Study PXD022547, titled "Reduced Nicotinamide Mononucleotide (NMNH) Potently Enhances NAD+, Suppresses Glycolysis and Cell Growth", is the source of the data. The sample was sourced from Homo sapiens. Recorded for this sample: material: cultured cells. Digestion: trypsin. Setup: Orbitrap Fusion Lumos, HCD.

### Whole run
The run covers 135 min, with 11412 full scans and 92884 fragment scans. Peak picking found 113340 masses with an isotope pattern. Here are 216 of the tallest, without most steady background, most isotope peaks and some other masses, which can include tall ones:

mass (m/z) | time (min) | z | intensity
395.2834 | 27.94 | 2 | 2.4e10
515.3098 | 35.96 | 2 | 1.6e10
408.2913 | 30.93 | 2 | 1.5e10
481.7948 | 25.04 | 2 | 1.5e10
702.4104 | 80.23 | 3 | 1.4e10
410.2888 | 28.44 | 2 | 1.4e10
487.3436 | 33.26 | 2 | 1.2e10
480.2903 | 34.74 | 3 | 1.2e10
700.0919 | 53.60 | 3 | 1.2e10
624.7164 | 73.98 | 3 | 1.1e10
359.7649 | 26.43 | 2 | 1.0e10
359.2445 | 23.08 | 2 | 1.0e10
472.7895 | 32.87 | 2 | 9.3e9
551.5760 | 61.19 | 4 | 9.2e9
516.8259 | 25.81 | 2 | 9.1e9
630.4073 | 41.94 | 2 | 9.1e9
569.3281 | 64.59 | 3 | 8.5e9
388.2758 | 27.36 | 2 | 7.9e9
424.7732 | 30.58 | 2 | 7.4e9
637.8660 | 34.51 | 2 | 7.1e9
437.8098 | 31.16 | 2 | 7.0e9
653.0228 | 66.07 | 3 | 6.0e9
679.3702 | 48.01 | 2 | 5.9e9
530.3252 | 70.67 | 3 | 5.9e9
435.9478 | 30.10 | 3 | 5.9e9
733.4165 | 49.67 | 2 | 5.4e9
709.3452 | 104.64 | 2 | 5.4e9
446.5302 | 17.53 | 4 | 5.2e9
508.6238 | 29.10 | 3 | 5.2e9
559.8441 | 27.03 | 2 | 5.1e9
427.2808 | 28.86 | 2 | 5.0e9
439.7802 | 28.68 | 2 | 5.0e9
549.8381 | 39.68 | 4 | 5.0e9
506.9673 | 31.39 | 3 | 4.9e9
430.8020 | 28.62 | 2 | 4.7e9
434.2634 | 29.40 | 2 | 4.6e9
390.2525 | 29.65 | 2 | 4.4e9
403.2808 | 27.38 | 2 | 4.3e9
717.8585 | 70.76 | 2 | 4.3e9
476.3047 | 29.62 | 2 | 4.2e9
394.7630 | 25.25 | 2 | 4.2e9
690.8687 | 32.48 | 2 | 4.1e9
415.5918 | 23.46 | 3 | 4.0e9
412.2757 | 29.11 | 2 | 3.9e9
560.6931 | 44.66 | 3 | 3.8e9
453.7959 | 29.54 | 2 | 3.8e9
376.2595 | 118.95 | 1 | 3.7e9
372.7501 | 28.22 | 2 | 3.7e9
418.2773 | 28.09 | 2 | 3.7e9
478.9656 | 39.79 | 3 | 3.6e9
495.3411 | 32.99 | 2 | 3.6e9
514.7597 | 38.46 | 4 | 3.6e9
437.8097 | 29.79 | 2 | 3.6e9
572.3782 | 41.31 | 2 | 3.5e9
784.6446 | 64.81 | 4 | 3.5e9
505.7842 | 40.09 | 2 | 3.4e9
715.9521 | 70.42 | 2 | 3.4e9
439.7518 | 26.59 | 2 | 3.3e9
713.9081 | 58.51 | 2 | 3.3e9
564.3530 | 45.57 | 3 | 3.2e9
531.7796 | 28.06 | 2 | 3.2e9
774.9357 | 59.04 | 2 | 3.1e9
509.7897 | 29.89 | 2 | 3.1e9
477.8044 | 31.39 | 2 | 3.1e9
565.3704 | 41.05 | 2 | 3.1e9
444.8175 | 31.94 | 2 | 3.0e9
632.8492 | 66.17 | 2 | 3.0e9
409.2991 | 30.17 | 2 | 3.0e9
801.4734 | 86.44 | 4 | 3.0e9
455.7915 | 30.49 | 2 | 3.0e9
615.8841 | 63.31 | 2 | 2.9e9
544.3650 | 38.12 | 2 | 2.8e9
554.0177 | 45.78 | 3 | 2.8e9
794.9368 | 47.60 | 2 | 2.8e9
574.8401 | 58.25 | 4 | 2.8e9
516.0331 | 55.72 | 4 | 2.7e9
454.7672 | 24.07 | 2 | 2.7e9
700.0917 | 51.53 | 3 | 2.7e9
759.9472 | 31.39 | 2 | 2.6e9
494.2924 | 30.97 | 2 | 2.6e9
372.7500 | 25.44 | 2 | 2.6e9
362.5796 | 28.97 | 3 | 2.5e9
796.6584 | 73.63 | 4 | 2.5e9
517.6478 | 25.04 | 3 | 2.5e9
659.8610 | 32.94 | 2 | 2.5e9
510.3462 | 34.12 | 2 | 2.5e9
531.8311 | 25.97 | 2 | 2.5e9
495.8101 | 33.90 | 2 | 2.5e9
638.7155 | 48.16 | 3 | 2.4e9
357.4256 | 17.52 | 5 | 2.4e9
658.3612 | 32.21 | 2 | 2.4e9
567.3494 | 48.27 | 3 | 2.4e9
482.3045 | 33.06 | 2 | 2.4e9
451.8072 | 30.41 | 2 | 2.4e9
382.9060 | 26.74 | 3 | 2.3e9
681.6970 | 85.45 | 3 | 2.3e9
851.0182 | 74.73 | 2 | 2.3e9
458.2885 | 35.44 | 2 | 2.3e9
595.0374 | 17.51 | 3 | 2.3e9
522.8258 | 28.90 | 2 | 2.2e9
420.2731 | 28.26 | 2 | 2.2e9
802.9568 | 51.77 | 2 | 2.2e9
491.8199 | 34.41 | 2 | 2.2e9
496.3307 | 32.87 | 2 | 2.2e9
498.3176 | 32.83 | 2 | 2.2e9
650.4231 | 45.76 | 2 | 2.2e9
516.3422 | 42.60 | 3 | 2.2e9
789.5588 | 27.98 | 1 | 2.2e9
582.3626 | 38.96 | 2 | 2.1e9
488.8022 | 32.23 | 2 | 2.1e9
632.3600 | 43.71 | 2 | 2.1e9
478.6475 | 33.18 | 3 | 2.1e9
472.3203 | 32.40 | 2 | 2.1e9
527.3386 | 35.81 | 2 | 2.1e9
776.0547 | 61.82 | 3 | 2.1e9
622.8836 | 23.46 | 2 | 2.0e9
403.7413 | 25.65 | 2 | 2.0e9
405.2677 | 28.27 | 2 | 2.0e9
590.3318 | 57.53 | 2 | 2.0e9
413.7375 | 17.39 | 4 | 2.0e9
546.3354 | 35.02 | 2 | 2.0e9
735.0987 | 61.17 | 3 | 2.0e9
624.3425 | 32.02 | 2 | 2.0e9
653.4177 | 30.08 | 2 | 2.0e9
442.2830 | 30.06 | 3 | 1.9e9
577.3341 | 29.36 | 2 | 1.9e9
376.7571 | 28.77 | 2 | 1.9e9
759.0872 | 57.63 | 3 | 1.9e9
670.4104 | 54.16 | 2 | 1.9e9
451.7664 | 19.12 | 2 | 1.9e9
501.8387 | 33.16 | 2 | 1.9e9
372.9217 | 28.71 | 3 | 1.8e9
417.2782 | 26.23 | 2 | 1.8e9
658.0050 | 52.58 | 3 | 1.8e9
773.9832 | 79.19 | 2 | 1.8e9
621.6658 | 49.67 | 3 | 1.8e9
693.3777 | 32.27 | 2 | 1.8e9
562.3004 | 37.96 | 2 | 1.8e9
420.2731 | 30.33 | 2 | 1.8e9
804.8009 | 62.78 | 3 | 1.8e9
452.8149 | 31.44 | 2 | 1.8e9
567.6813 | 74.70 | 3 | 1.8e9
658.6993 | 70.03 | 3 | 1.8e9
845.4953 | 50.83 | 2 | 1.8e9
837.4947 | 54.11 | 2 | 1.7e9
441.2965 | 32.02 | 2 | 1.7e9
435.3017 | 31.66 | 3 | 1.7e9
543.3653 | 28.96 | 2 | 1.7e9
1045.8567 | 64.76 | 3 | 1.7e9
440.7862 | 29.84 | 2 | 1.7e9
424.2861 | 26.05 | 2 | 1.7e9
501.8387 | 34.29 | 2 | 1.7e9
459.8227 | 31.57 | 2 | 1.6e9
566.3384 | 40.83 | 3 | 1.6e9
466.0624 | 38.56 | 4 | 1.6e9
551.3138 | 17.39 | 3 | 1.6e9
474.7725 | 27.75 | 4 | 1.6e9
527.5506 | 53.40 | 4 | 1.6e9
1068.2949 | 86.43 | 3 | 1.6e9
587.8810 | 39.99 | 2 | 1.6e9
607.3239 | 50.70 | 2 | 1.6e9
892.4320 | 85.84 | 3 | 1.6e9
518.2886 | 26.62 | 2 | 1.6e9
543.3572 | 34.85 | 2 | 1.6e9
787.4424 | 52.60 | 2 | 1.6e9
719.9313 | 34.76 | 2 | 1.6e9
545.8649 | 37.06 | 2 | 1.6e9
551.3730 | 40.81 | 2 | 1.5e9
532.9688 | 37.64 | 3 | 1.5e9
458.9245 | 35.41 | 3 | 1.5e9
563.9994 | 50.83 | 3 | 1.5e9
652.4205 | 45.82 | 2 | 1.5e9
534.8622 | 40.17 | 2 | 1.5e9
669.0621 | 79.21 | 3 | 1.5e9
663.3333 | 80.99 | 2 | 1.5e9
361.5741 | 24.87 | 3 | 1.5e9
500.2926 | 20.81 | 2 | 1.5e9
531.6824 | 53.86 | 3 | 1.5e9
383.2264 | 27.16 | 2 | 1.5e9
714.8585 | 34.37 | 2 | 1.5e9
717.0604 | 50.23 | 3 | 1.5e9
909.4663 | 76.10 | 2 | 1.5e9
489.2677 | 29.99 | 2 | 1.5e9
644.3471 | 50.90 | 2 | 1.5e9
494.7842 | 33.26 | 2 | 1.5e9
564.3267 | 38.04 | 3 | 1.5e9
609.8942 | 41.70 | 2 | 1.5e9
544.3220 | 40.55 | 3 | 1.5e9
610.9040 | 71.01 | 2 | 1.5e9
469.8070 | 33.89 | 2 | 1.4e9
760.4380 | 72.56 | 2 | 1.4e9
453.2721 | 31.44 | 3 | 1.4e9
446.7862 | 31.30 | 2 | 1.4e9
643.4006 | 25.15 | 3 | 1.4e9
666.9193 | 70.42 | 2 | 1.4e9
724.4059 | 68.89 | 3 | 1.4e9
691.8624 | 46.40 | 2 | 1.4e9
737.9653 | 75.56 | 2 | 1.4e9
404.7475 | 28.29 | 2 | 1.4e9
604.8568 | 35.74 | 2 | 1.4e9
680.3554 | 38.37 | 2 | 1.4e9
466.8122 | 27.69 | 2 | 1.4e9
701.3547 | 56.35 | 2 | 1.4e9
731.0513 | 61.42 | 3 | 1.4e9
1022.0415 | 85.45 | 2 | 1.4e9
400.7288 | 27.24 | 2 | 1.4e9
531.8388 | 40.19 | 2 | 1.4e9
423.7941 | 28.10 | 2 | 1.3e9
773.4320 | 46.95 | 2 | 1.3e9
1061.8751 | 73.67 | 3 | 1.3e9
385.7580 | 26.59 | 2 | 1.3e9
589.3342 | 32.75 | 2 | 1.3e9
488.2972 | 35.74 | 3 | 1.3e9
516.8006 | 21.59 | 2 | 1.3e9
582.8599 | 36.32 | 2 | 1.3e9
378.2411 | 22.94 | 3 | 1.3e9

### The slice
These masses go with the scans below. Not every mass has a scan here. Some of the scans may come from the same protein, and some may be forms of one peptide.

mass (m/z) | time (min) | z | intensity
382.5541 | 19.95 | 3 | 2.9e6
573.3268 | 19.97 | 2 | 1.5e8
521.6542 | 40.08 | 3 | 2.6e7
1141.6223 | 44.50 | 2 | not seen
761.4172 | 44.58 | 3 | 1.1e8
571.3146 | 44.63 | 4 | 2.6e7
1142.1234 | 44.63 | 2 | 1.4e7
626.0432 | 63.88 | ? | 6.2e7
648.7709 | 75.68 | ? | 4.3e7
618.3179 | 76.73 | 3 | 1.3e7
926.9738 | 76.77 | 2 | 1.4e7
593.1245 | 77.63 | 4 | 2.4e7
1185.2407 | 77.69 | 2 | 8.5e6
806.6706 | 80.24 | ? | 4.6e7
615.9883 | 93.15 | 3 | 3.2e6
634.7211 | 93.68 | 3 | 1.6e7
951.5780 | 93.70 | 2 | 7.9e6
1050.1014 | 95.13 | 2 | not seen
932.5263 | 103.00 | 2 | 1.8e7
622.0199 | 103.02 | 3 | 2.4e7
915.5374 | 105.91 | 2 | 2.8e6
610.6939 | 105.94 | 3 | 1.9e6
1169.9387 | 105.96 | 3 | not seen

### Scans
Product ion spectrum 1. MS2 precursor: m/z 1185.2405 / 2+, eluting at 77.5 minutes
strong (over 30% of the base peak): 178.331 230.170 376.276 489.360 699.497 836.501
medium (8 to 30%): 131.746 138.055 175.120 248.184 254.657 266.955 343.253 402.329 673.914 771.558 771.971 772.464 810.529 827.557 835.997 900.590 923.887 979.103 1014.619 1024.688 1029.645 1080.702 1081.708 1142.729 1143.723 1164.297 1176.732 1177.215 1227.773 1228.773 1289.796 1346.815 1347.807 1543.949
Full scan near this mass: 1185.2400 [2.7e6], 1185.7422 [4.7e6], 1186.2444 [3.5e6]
Ranking:
  (+229.16)-IAK(+229.16)EEIFGPVQPILK(+229.16) [confident]
From: Retinaldehyde dehydrogenase 3 (ALDH1A3, P47895)
Peak annotations:
230.170  cleaved tag
343.253  b1
376.276  y1
489.360  y2
673.914  b8++
699.497  y4
771.558  b3
771.971  b10++
810.529  y5-NH3
827.557  y5
835.997  b11++
836.501  b11++ M+1
900.590  b4
1029.645  b5
1080.702  y8
1081.708  y8 M+1
1142.729  b6
1176.732  precursor-NH3++
1227.773  y9
1228.773  y9 M+1
1289.796  b7
1346.815  b8
1347.807  b8 M+1

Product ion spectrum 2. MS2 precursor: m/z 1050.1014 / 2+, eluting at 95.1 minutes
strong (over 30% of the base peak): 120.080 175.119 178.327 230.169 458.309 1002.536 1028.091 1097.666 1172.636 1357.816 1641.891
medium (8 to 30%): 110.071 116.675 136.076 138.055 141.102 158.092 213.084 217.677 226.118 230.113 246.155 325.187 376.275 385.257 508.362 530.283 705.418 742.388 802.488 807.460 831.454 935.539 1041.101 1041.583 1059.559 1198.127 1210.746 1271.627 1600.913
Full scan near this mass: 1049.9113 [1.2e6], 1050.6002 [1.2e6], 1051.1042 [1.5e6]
Ranking:
  TQLRNEFIGLQLLDVLAR [confident]
From: Inverted formin-2 (INF2, Q27J81)
Peak annotations:
120.080  F immonium
158.092  y1-NH3
175.119  y1
213.084  b2-NH3
230.113  b2
246.155  y2
325.187  b3-H2O
458.309  y4
530.283  b9++
742.388  b6
935.539  y16++
1002.536  b8
1041.101  precursor-H2O++
1041.583  precursor-NH3++
1059.559  b9
1097.666  y10
1172.636  b10
1210.746  y11
1357.816  y12
1600.913  y14
1641.891  b14

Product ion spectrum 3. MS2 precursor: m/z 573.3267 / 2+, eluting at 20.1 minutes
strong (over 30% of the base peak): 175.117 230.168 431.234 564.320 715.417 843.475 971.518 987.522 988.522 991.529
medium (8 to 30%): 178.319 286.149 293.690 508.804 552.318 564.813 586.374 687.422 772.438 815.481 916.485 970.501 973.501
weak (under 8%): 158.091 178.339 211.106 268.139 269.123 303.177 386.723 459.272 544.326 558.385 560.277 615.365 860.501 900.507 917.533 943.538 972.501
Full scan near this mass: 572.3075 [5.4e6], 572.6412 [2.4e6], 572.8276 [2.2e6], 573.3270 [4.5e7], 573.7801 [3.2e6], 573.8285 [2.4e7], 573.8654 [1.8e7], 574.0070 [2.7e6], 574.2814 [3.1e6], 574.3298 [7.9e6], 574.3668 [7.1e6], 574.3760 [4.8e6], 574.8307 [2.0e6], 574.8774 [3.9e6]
Ranking:
  (+42.01)-SVK(+229.16)EGAQR [confident]
From: Inverted formin-2 (INF2, Q27J81)
Peak annotations:
158.091  y1-NH3
175.117  y1
211.106  b2-H2O
230.168  cleaved tag
286.149  y2-NH3
303.177  y2
386.723  b5++
431.234  y4
459.272  y6++
508.804  y7++
544.326  int K(+229.16)EG
558.385  a3
560.277  y5
564.320  precursor-H2O++
564.813  precursor-NH3++
586.374  b3
615.365  int K(+229.16)EGA
687.422  a4
715.417  b4
772.438  b5
815.481  a6
843.475  b6
900.507  y6-NH3
917.533  y6

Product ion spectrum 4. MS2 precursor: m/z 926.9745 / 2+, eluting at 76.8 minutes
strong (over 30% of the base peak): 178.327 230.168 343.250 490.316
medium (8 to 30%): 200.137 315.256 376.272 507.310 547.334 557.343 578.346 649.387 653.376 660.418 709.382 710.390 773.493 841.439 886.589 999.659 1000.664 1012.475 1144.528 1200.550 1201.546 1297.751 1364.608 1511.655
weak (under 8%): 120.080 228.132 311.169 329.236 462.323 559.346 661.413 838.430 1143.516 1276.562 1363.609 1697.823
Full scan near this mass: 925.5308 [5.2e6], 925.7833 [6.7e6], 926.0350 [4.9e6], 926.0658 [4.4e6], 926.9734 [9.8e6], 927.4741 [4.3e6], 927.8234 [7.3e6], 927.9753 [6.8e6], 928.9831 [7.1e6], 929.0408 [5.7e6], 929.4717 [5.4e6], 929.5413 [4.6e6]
Ranking:
  (+229.16)-LFYGMSSEMAMK(+229.16) [confident]
From: GMP reductase 2 (GMPR2, Q9P2T1)
Peak annotations:
120.080  F immonium
230.168  cleaved tag
315.256  a1
343.250  b1
376.272  y1
462.323  a2
490.316  b2
507.310  y2
578.346  y3
653.376  b3
709.382  y4
838.430  y5
841.439  b5
1143.516  y8
1200.550  y9
1201.546  y9 M+1
1363.609  y10

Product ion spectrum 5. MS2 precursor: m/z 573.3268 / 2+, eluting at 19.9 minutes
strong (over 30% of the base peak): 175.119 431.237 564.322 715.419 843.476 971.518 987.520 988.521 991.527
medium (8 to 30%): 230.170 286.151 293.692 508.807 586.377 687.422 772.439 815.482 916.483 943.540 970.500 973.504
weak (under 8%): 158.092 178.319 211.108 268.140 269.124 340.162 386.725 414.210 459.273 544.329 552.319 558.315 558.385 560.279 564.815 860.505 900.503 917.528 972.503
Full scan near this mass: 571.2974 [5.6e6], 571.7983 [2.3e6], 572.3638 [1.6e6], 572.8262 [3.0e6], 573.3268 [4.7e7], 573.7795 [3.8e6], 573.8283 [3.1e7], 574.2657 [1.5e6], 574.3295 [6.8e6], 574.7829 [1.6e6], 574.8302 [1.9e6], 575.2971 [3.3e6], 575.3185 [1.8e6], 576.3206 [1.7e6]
Same precursor as scan 3 and at about the same time. Shared peaks include that scan's b5++, b6, y1, y4, y5, y6, y6++ and y7++.
Ranking:
  (+42.01)-SVK(+229.16)EGAQR [confident]
From: Inverted formin-2 (INF2, Q27J81)
Peak annotations:
158.092  y1-NH3
175.119  y1
211.108  b2-H2O
230.170  cleaved tag
286.151  y2-NH3
386.725  b5++
414.210  y4-NH3
431.237  y4
459.273  y6++
508.807  y7++
544.329  int K(+229.16)EG
558.385  a3
560.279  y5
564.322  precursor-H2O++
564.815  precursor-NH3++
586.377  b3
687.422  a4
715.419  b4
772.439  b5
815.482  a6
843.476  b6
900.503  y6-NH3
917.528  y6

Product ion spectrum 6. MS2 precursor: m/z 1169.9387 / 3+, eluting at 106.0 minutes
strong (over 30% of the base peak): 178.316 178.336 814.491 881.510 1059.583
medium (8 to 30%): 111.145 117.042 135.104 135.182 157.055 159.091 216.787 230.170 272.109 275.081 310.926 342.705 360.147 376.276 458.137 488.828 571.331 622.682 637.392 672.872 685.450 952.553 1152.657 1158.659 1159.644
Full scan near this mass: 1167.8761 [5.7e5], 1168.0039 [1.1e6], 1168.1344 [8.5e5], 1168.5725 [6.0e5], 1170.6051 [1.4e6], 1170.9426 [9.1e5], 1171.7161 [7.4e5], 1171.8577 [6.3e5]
Ranking:
  (+229.16)-LASALESGTVWINC(+57.02)YN(+0.98)ALYAQAPFGGFK(+229.16) [tentative]
  (+229.16)-LASALESGTVWIN(+0.98)C(+57.02)YNALYAQAPFGGFK(+229.16) [tentative]
  (+229.16)-LASALESGTVWINC(+57.02)YNALYAQ(+0.98)APFGGFK(+229.16) [doubtful]
From: Retinaldehyde dehydrogenase 3 (ALDH1A3, P47895)
Peak annotations, assuming the first:
159.091  W immonium
230.170  cleaved tag
376.276  y1
637.392  y4
685.450  b5
814.491  b6
881.510  y6
952.553  y7
1059.583  b9
1158.659  b10

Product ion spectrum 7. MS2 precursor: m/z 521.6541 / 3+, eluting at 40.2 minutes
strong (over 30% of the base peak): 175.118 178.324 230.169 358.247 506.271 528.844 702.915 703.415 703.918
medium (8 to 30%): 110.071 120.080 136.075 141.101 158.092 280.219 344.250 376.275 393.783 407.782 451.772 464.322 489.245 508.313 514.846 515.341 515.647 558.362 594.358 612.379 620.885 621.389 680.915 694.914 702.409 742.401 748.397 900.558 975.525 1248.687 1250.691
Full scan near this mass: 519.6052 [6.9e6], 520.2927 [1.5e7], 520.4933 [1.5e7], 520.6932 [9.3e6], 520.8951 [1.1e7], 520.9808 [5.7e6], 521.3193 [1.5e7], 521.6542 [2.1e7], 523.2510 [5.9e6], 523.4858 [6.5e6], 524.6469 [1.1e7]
Ranking: unidentified

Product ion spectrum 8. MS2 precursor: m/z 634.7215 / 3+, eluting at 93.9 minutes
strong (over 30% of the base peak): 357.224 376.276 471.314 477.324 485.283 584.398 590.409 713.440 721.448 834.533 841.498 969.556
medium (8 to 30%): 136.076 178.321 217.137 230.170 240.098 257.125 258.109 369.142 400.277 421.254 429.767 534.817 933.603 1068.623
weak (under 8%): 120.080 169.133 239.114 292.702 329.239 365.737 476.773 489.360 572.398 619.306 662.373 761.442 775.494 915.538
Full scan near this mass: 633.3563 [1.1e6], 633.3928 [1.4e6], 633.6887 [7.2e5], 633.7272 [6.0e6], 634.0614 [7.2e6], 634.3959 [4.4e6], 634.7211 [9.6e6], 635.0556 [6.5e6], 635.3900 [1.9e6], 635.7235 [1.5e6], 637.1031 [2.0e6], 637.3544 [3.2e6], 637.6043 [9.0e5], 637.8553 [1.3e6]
Ranking:
  (+229.16)-VAALEQQVLMLTK(+229.16) [confident]
From: TBC1 domain family member 2A (TBC1D2, Q9BYX2)
Peak annotations:
230.170  cleaved tag
240.098  int EQ-H2O
257.125  int QQ
258.109  int EQ
329.239  b1
376.276  y1
400.277  b2
471.314  b3
477.324  y2
572.398  y3-H2O
584.398  b4
590.409  y3
713.440  b5
721.448  y4
834.533  y5
841.498  b6
933.603  y6
969.556  b7
1068.623  b8

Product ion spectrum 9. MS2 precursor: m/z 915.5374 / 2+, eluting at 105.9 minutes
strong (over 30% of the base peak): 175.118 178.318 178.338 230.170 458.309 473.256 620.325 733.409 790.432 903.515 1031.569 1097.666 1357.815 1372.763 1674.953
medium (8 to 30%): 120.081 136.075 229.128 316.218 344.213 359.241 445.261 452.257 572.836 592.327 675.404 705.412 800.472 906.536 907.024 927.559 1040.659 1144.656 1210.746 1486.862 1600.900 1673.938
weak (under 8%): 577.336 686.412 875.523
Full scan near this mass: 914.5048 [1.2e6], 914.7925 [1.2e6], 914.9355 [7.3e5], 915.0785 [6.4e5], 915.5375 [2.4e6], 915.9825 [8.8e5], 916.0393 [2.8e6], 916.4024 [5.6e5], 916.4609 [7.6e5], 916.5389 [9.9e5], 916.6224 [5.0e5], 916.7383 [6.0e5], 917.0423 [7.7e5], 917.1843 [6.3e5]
Compared with scan 2, the neutral mass is about 269.13 Da lighter. The peaks in common include scan 2's y1, y4, y10, y11 and y12. Shifted by that mass: that scan's b6 to 473.256 (b2 here), b8 to 733.409 (b4 here), b9 to 790.432 (b5 here), b10 to 903.515 (b6 here), b14 to 1372.763 (b10 here).
Ranking:
  (+229.16)-NEFIGLQLLDVLAR [confident]
From: Inverted formin-2 (INF2, Q27J81)
Peak annotations:
120.081  F immonium
175.118  y1
229.128  y2-NH3
230.170  cleaved tag
316.218  a1
344.213  b1
359.241  y3
445.261  a2
458.309  y4
473.256  b2
592.327  a3
620.325  b3
686.412  y6
705.412  a4
733.409  b4
790.432  b5
875.523  a6
903.515  b6
906.536  precursor-H2O++
907.024  precursor-NH3++
927.559  y8
1031.569  b7
1040.659  y9
1097.666  y10
1144.656  b8
1210.746  y11
1357.815  y12
1372.763  b10
1486.862  y13

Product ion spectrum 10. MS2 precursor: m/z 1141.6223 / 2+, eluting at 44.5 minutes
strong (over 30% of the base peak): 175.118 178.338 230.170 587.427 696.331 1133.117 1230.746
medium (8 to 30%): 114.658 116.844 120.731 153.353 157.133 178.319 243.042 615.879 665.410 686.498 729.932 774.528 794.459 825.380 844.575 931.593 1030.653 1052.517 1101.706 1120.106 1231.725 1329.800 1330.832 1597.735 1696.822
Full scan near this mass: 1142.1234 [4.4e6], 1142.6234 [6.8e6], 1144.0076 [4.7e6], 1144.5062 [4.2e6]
Ranking:
  (+229.16)-K(+229.16)VSASVAEVQEQYTER [confident]
From: Inverted formin-2 (INF2, Q27J81)
Peak annotations:
175.118  y1
230.170  cleaved tag
587.427  b1
615.879  b8++
665.410  b9++
686.498  b2
696.331  y5
825.380  y6
844.575  b4
931.593  b5
1030.653  b6
1052.517  y8
1101.706  b7
1133.117  precursor-NH3++
1230.746  b8
1329.800  b9

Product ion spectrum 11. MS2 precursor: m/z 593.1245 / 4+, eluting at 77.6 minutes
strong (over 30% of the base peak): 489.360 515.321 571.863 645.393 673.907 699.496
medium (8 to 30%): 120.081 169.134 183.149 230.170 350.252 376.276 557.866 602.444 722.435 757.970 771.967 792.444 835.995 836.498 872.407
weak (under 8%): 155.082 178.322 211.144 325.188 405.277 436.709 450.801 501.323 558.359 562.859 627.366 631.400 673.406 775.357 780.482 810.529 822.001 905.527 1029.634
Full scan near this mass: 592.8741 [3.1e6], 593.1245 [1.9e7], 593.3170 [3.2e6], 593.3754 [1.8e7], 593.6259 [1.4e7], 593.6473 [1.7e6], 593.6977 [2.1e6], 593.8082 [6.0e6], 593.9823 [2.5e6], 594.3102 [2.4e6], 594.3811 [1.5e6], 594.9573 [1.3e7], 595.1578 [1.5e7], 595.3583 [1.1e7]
The same neutral mass as scan 1, at another charge and at about the same time. Recurring here: scan 1's b5, b8++, b10++, b11++, y1, y2 and y4.
Ranking:
  (+229.16)-IAK(+229.16)EEIFGPVQPILK(+229.16) [confident]
From: Retinaldehyde dehydrogenase 3 (ALDH1A3, P47895)
Peak annotations:
120.081  F immonium
155.082  int GP
183.149  int PI-CO
211.144  int PI
230.170  cleaved tag
325.188  int PVQ
350.252  y4++
376.276  y1
450.801  b4++
489.360  y2
515.321  b5++
562.859  b6-H2O++
571.863  b6++
602.444  y3
645.393  b7++
673.907  b8++
699.496  y4
722.435  b9++
771.967  b10++
810.529  y5-NH3
835.995  b11++
836.498  b11++ M+1
1029.634  b5

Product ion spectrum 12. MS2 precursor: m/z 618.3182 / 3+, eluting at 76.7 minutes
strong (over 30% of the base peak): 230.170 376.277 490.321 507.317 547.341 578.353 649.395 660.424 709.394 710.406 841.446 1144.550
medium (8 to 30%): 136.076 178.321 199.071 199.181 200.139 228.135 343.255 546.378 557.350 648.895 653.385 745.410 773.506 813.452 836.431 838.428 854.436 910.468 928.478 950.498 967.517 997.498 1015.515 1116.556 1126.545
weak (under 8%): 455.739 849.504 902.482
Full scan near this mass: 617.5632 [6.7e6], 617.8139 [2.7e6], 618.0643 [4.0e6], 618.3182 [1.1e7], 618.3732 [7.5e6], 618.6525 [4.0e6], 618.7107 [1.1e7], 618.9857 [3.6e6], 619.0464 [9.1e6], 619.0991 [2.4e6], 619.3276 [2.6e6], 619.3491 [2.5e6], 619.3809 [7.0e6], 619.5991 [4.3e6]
The same neutral mass as scan 4, at another charge and at about the same time. The peaks in common include that scan's b2, b3, b5, y1, y2, y3, y4 and y5.
Ranking:
  (+229.16)-LFYGMSSEMAMK(+229.16) [confident]
From: GMP reductase 2 (GMPR2, Q9P2T1)
Peak annotations:
136.076  Y immonium
230.170  cleaved tag
343.255  b1
376.277  y1
490.321  b2
507.317  y2
578.353  y3
653.385  b3
709.394  y4
710.406  b4
813.452  a5
838.428  y5
841.446  b5
910.468  b6-H2O
928.478  b6
997.498  b7-H2O
1015.515  b7
1116.556  a8
1126.545  b8-H2O
1144.550  b8

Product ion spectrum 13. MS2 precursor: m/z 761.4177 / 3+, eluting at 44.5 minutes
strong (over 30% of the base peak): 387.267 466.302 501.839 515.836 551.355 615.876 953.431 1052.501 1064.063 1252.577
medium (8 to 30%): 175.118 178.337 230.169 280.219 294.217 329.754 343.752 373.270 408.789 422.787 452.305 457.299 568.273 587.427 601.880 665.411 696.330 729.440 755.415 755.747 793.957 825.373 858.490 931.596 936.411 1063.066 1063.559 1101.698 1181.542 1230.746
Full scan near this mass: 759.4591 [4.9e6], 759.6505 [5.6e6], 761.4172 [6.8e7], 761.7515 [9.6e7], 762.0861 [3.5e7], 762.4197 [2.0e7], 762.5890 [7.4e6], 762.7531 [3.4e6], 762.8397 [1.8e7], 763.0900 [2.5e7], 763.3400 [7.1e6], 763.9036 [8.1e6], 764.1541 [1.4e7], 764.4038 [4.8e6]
Same neutral mass as scan 10, at another charge and at about the same time. Recurring here: that scan's b7, b8, b8++, b9++, y1, y5, y6 and y8.
Ranking:
  (+229.16)-K(+229.16)VSASVAEVQEQYTER [confident]
From: Inverted formin-2 (INF2, Q27J81)
Peak annotations:
175.118  y1
230.169  cleaved tag
294.217  b1++
343.752  b2++
387.267  b3++
422.787  b4++
457.299  b5-H2O++
466.302  b5++
515.836  b6++
551.355  b7++
568.273  y4
587.427  b1
615.876  b8++
665.411  b9++
696.330  y5
729.440  b10++
755.415  precursor-H2O+++
755.747  precursor-NH3+++
793.957  b11++
825.373  y6
931.596  b5
936.411  y7-NH3
953.431  y7
1052.501  y8
1101.698  b7
1181.542  y9
1230.746  b8
1252.577  y10

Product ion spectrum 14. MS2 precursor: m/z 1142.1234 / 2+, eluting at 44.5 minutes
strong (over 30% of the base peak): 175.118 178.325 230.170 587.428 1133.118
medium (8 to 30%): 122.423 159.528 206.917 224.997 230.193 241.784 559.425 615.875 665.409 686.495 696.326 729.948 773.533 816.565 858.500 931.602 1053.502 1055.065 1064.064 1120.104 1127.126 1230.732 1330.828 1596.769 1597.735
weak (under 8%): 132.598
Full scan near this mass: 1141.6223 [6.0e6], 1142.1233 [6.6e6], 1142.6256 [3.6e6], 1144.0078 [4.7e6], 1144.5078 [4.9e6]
Ranking:
  (+229.16)-K(+229.16)VSASVAEVQEQYTER selected as M+1 [confident]
From: Inverted formin-2 (INF2, Q27J81)
Peak annotations:
175.118  y1
230.170  cleaved tag
559.425  a1
587.428  b1
615.875  b8++
665.409  b9++
686.495  b2
696.326  y5
773.533  b3
931.602  b5
1133.118  precursor-NH3++
1230.732  b8
1596.769  y14

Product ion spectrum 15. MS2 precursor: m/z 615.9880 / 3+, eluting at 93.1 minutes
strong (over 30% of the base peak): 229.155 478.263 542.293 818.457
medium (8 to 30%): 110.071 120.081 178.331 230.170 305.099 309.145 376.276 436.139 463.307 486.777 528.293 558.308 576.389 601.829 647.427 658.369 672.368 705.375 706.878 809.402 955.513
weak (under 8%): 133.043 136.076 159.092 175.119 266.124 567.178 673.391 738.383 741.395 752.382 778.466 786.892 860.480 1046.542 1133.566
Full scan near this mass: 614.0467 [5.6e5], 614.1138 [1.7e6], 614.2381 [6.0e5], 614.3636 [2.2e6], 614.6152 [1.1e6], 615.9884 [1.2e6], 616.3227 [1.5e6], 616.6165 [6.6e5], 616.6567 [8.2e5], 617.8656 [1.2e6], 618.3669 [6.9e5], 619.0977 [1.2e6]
Ranking:
  (+229.16)-AQEFIHQFLC(+57.02)NPL [confident]
From: Type II inositol 1,4,5-trisphosphate 5-phosphatase (INPP5B, P32019)
Peak annotations:
110.071  H immonium
120.081  F immonium
133.043  C(cam) immonium
229.155  y2
230.170  cleaved tag
266.124  int HQ
478.263  b6++
542.293  b7++
558.308  b3
672.368  b9++
705.375  b4
752.382  b10++
809.402  b11++
818.457  b5
955.513  b6

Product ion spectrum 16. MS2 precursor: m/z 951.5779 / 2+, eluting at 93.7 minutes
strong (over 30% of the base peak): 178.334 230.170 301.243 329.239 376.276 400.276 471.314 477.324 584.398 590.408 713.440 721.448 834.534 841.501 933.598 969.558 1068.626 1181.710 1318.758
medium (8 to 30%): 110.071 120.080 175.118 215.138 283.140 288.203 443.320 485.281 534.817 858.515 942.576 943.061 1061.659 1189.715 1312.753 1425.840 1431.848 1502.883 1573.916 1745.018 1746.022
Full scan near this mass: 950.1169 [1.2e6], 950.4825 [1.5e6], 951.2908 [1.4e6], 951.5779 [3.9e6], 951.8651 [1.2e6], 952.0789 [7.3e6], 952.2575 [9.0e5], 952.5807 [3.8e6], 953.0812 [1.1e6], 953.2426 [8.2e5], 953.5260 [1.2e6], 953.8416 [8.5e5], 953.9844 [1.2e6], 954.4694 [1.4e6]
Same neutral mass as scan 8, at another charge and at about the same time. Recurring here: that scan's b7, b8, y1, y2, y3, y4, y5 and y6.
Ranking:
  (+229.16)-VAALEQQVLMLTK(+229.16) [confident]
From: TBC1 domain family member 2A (TBC1D2, Q9BYX2)
Peak annotations:
215.138  int LT
230.170  cleaved tag
301.243  a1
329.239  b1
376.276  y1
400.276  b2
443.320  a3
471.314  b3
477.324  y2
584.398  b4
590.408  y3
713.440  b5
721.448  y4
834.534  y5
841.501  b6
933.598  y6
942.576  precursor-H2O++
943.061  precursor-NH3++
969.558  b7
1061.659  y7
1068.626  b8
1181.710  b9
1189.715  y8
1312.753  b10
1318.758  y9
1425.840  b11
1431.848  y10
1502.883  y11
1573.916  y12

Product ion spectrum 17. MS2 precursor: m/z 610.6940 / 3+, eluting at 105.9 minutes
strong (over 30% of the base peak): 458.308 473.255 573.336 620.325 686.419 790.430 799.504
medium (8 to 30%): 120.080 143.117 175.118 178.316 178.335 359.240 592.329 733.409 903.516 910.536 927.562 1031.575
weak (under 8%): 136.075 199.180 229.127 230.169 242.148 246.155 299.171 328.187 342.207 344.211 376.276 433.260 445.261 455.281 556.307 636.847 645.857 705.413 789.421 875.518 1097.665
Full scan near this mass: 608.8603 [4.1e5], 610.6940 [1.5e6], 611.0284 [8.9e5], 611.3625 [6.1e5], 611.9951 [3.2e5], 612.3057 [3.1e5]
Same neutral mass as scan 9, at another charge and at about the same time. The peaks in common include that scan's b6, b7, y1, y3, y4, y6, y8 and y10.
Ranking:
  (+229.16)-NEFIGLQLLDVLAR [confident]
From: Inverted formin-2 (INF2, Q27J81)
Peak annotations:
120.080  F immonium
175.118  y1
229.127  y2-NH3
230.169  cleaved tag
242.148  int LQ
246.155  y2
299.171  int GLQ
328.187  int LDV
344.211  b1
359.240  y3
445.261  a2
455.281  y8-H2O++
458.308  y4
473.255  b2
556.307  y5-NH3
573.336  y5
592.329  a3
620.325  b3
686.419  y6
705.413  a4
733.409  b4
790.430  b5
799.504  y7
875.518  a6
903.516  b6
910.536  y8-NH3
927.562  y8
1031.575  b7
1097.665  y10

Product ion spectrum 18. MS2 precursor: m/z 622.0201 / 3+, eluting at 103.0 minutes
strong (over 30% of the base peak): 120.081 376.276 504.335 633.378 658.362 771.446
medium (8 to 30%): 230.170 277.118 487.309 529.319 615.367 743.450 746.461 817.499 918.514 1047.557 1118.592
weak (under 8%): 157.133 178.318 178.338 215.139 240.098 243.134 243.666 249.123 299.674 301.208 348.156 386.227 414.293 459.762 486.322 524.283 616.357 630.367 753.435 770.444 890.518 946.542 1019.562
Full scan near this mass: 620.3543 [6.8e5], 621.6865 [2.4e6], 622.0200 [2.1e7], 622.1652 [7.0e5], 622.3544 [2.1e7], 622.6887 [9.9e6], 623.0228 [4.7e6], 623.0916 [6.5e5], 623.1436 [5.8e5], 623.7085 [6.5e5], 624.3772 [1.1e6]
Ranking:
  (+229.16)-ALDELFEAIEQK(+229.16) [confident]
From: Inverted formin-2 (INF2, Q27J81)
Peak annotations:
120.081  F immonium
215.139  int EL-CO
230.170  cleaved tag
243.134  int EL
249.123  int FE-CO
277.118  int FE
301.208  b1
348.156  int FEA
376.276  y1
414.293  b2
486.322  y2-H2O
487.309  y2-NH3
504.335  y2
529.319  b3
615.367  y3-H2O
630.367  a4
633.378  y3
658.362  b4
743.450  a5
746.461  y4
753.435  b5-H2O
771.446  b5
817.499  y5
890.518  a6
918.514  b6
946.542  y6
1019.562  a7
1047.557  b7
1118.592  b8

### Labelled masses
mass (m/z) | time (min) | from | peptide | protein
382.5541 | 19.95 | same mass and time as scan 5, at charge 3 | (+42.01)-SVK(+229.16)EGAQR | INF2
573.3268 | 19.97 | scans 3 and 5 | (+42.01)-SVK(+229.16)EGAQR | INF2
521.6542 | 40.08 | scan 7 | no label | -
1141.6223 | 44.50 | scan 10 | (+229.16)-K(+229.16)VSASVAEVQEQYTER | INF2
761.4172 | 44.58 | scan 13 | (+229.16)-K(+229.16)VSASVAEVQEQYTER | INF2
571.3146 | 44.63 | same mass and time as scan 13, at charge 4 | (+229.16)-K(+229.16)VSASVAEVQEQYTER | INF2
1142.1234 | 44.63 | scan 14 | (+229.16)-K(+229.16)VSASVAEVQEQYTER selected as M+1 | INF2
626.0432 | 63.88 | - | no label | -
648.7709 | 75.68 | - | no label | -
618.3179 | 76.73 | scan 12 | (+229.16)-LFYGMSSEMAMK(+229.16) | GMPR2
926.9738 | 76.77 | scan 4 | (+229.16)-LFYGMSSEMAMK(+229.16) | GMPR2
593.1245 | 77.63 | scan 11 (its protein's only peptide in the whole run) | (+229.16)-IAK(+229.16)EEIFGPVQPILK(+229.16) | ALDH1A3 (rests on one peptide)
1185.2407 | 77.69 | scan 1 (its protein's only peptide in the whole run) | (+229.16)-IAK(+229.16)EEIFGPVQPILK(+229.16) | ALDH1A3 (rests on one peptide)
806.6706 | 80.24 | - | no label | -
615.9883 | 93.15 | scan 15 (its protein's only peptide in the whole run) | (+229.16)-AQEFIHQFLC(+57.02)NPL | INPP5B (rests on one peptide)
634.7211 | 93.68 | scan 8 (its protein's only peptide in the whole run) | (+229.16)-VAALEQQVLMLTK(+229.16) | TBC1D2 (rests on one peptide)
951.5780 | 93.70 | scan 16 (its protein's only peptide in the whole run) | (+229.16)-VAALEQQVLMLTK(+229.16) | TBC1D2 (rests on one peptide)
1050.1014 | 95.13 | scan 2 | TQLRNEFIGLQLLDVLAR | INF2
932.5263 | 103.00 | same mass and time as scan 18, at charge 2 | (+229.16)-ALDELFEAIEQK(+229.16) | INF2
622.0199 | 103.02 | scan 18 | (+229.16)-ALDELFEAIEQK(+229.16) | INF2
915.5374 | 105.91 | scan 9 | (+229.16)-NEFIGLQLLDVLAR | INF2
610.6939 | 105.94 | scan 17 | (+229.16)-NEFIGLQLLDVLAR | INF2
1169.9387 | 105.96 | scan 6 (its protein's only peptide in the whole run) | (+229.16)-LASALESGTVWINC(+57.02)YN(+0.98)ALYAQAPFGGFK(+229.16) (uncertain) | ALDH1A3 (rests on one peptide)

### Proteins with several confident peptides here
- Scans 1, 6 and 11: 2 peptides of Retinaldehyde dehydrogenase 3 (ALDH1A3, P47895). These scans cover residues 407-421 and 454-481 of its 512 residues.
- Scans 2, 3, 5, 9, 10, 13, 14, 17 and 18: 5 peptides of Inverted formin-2 (INF2, Q27J81). These scans cover residues 2-9, 215-232, 853-868 and 878-889 of its 1249 residues.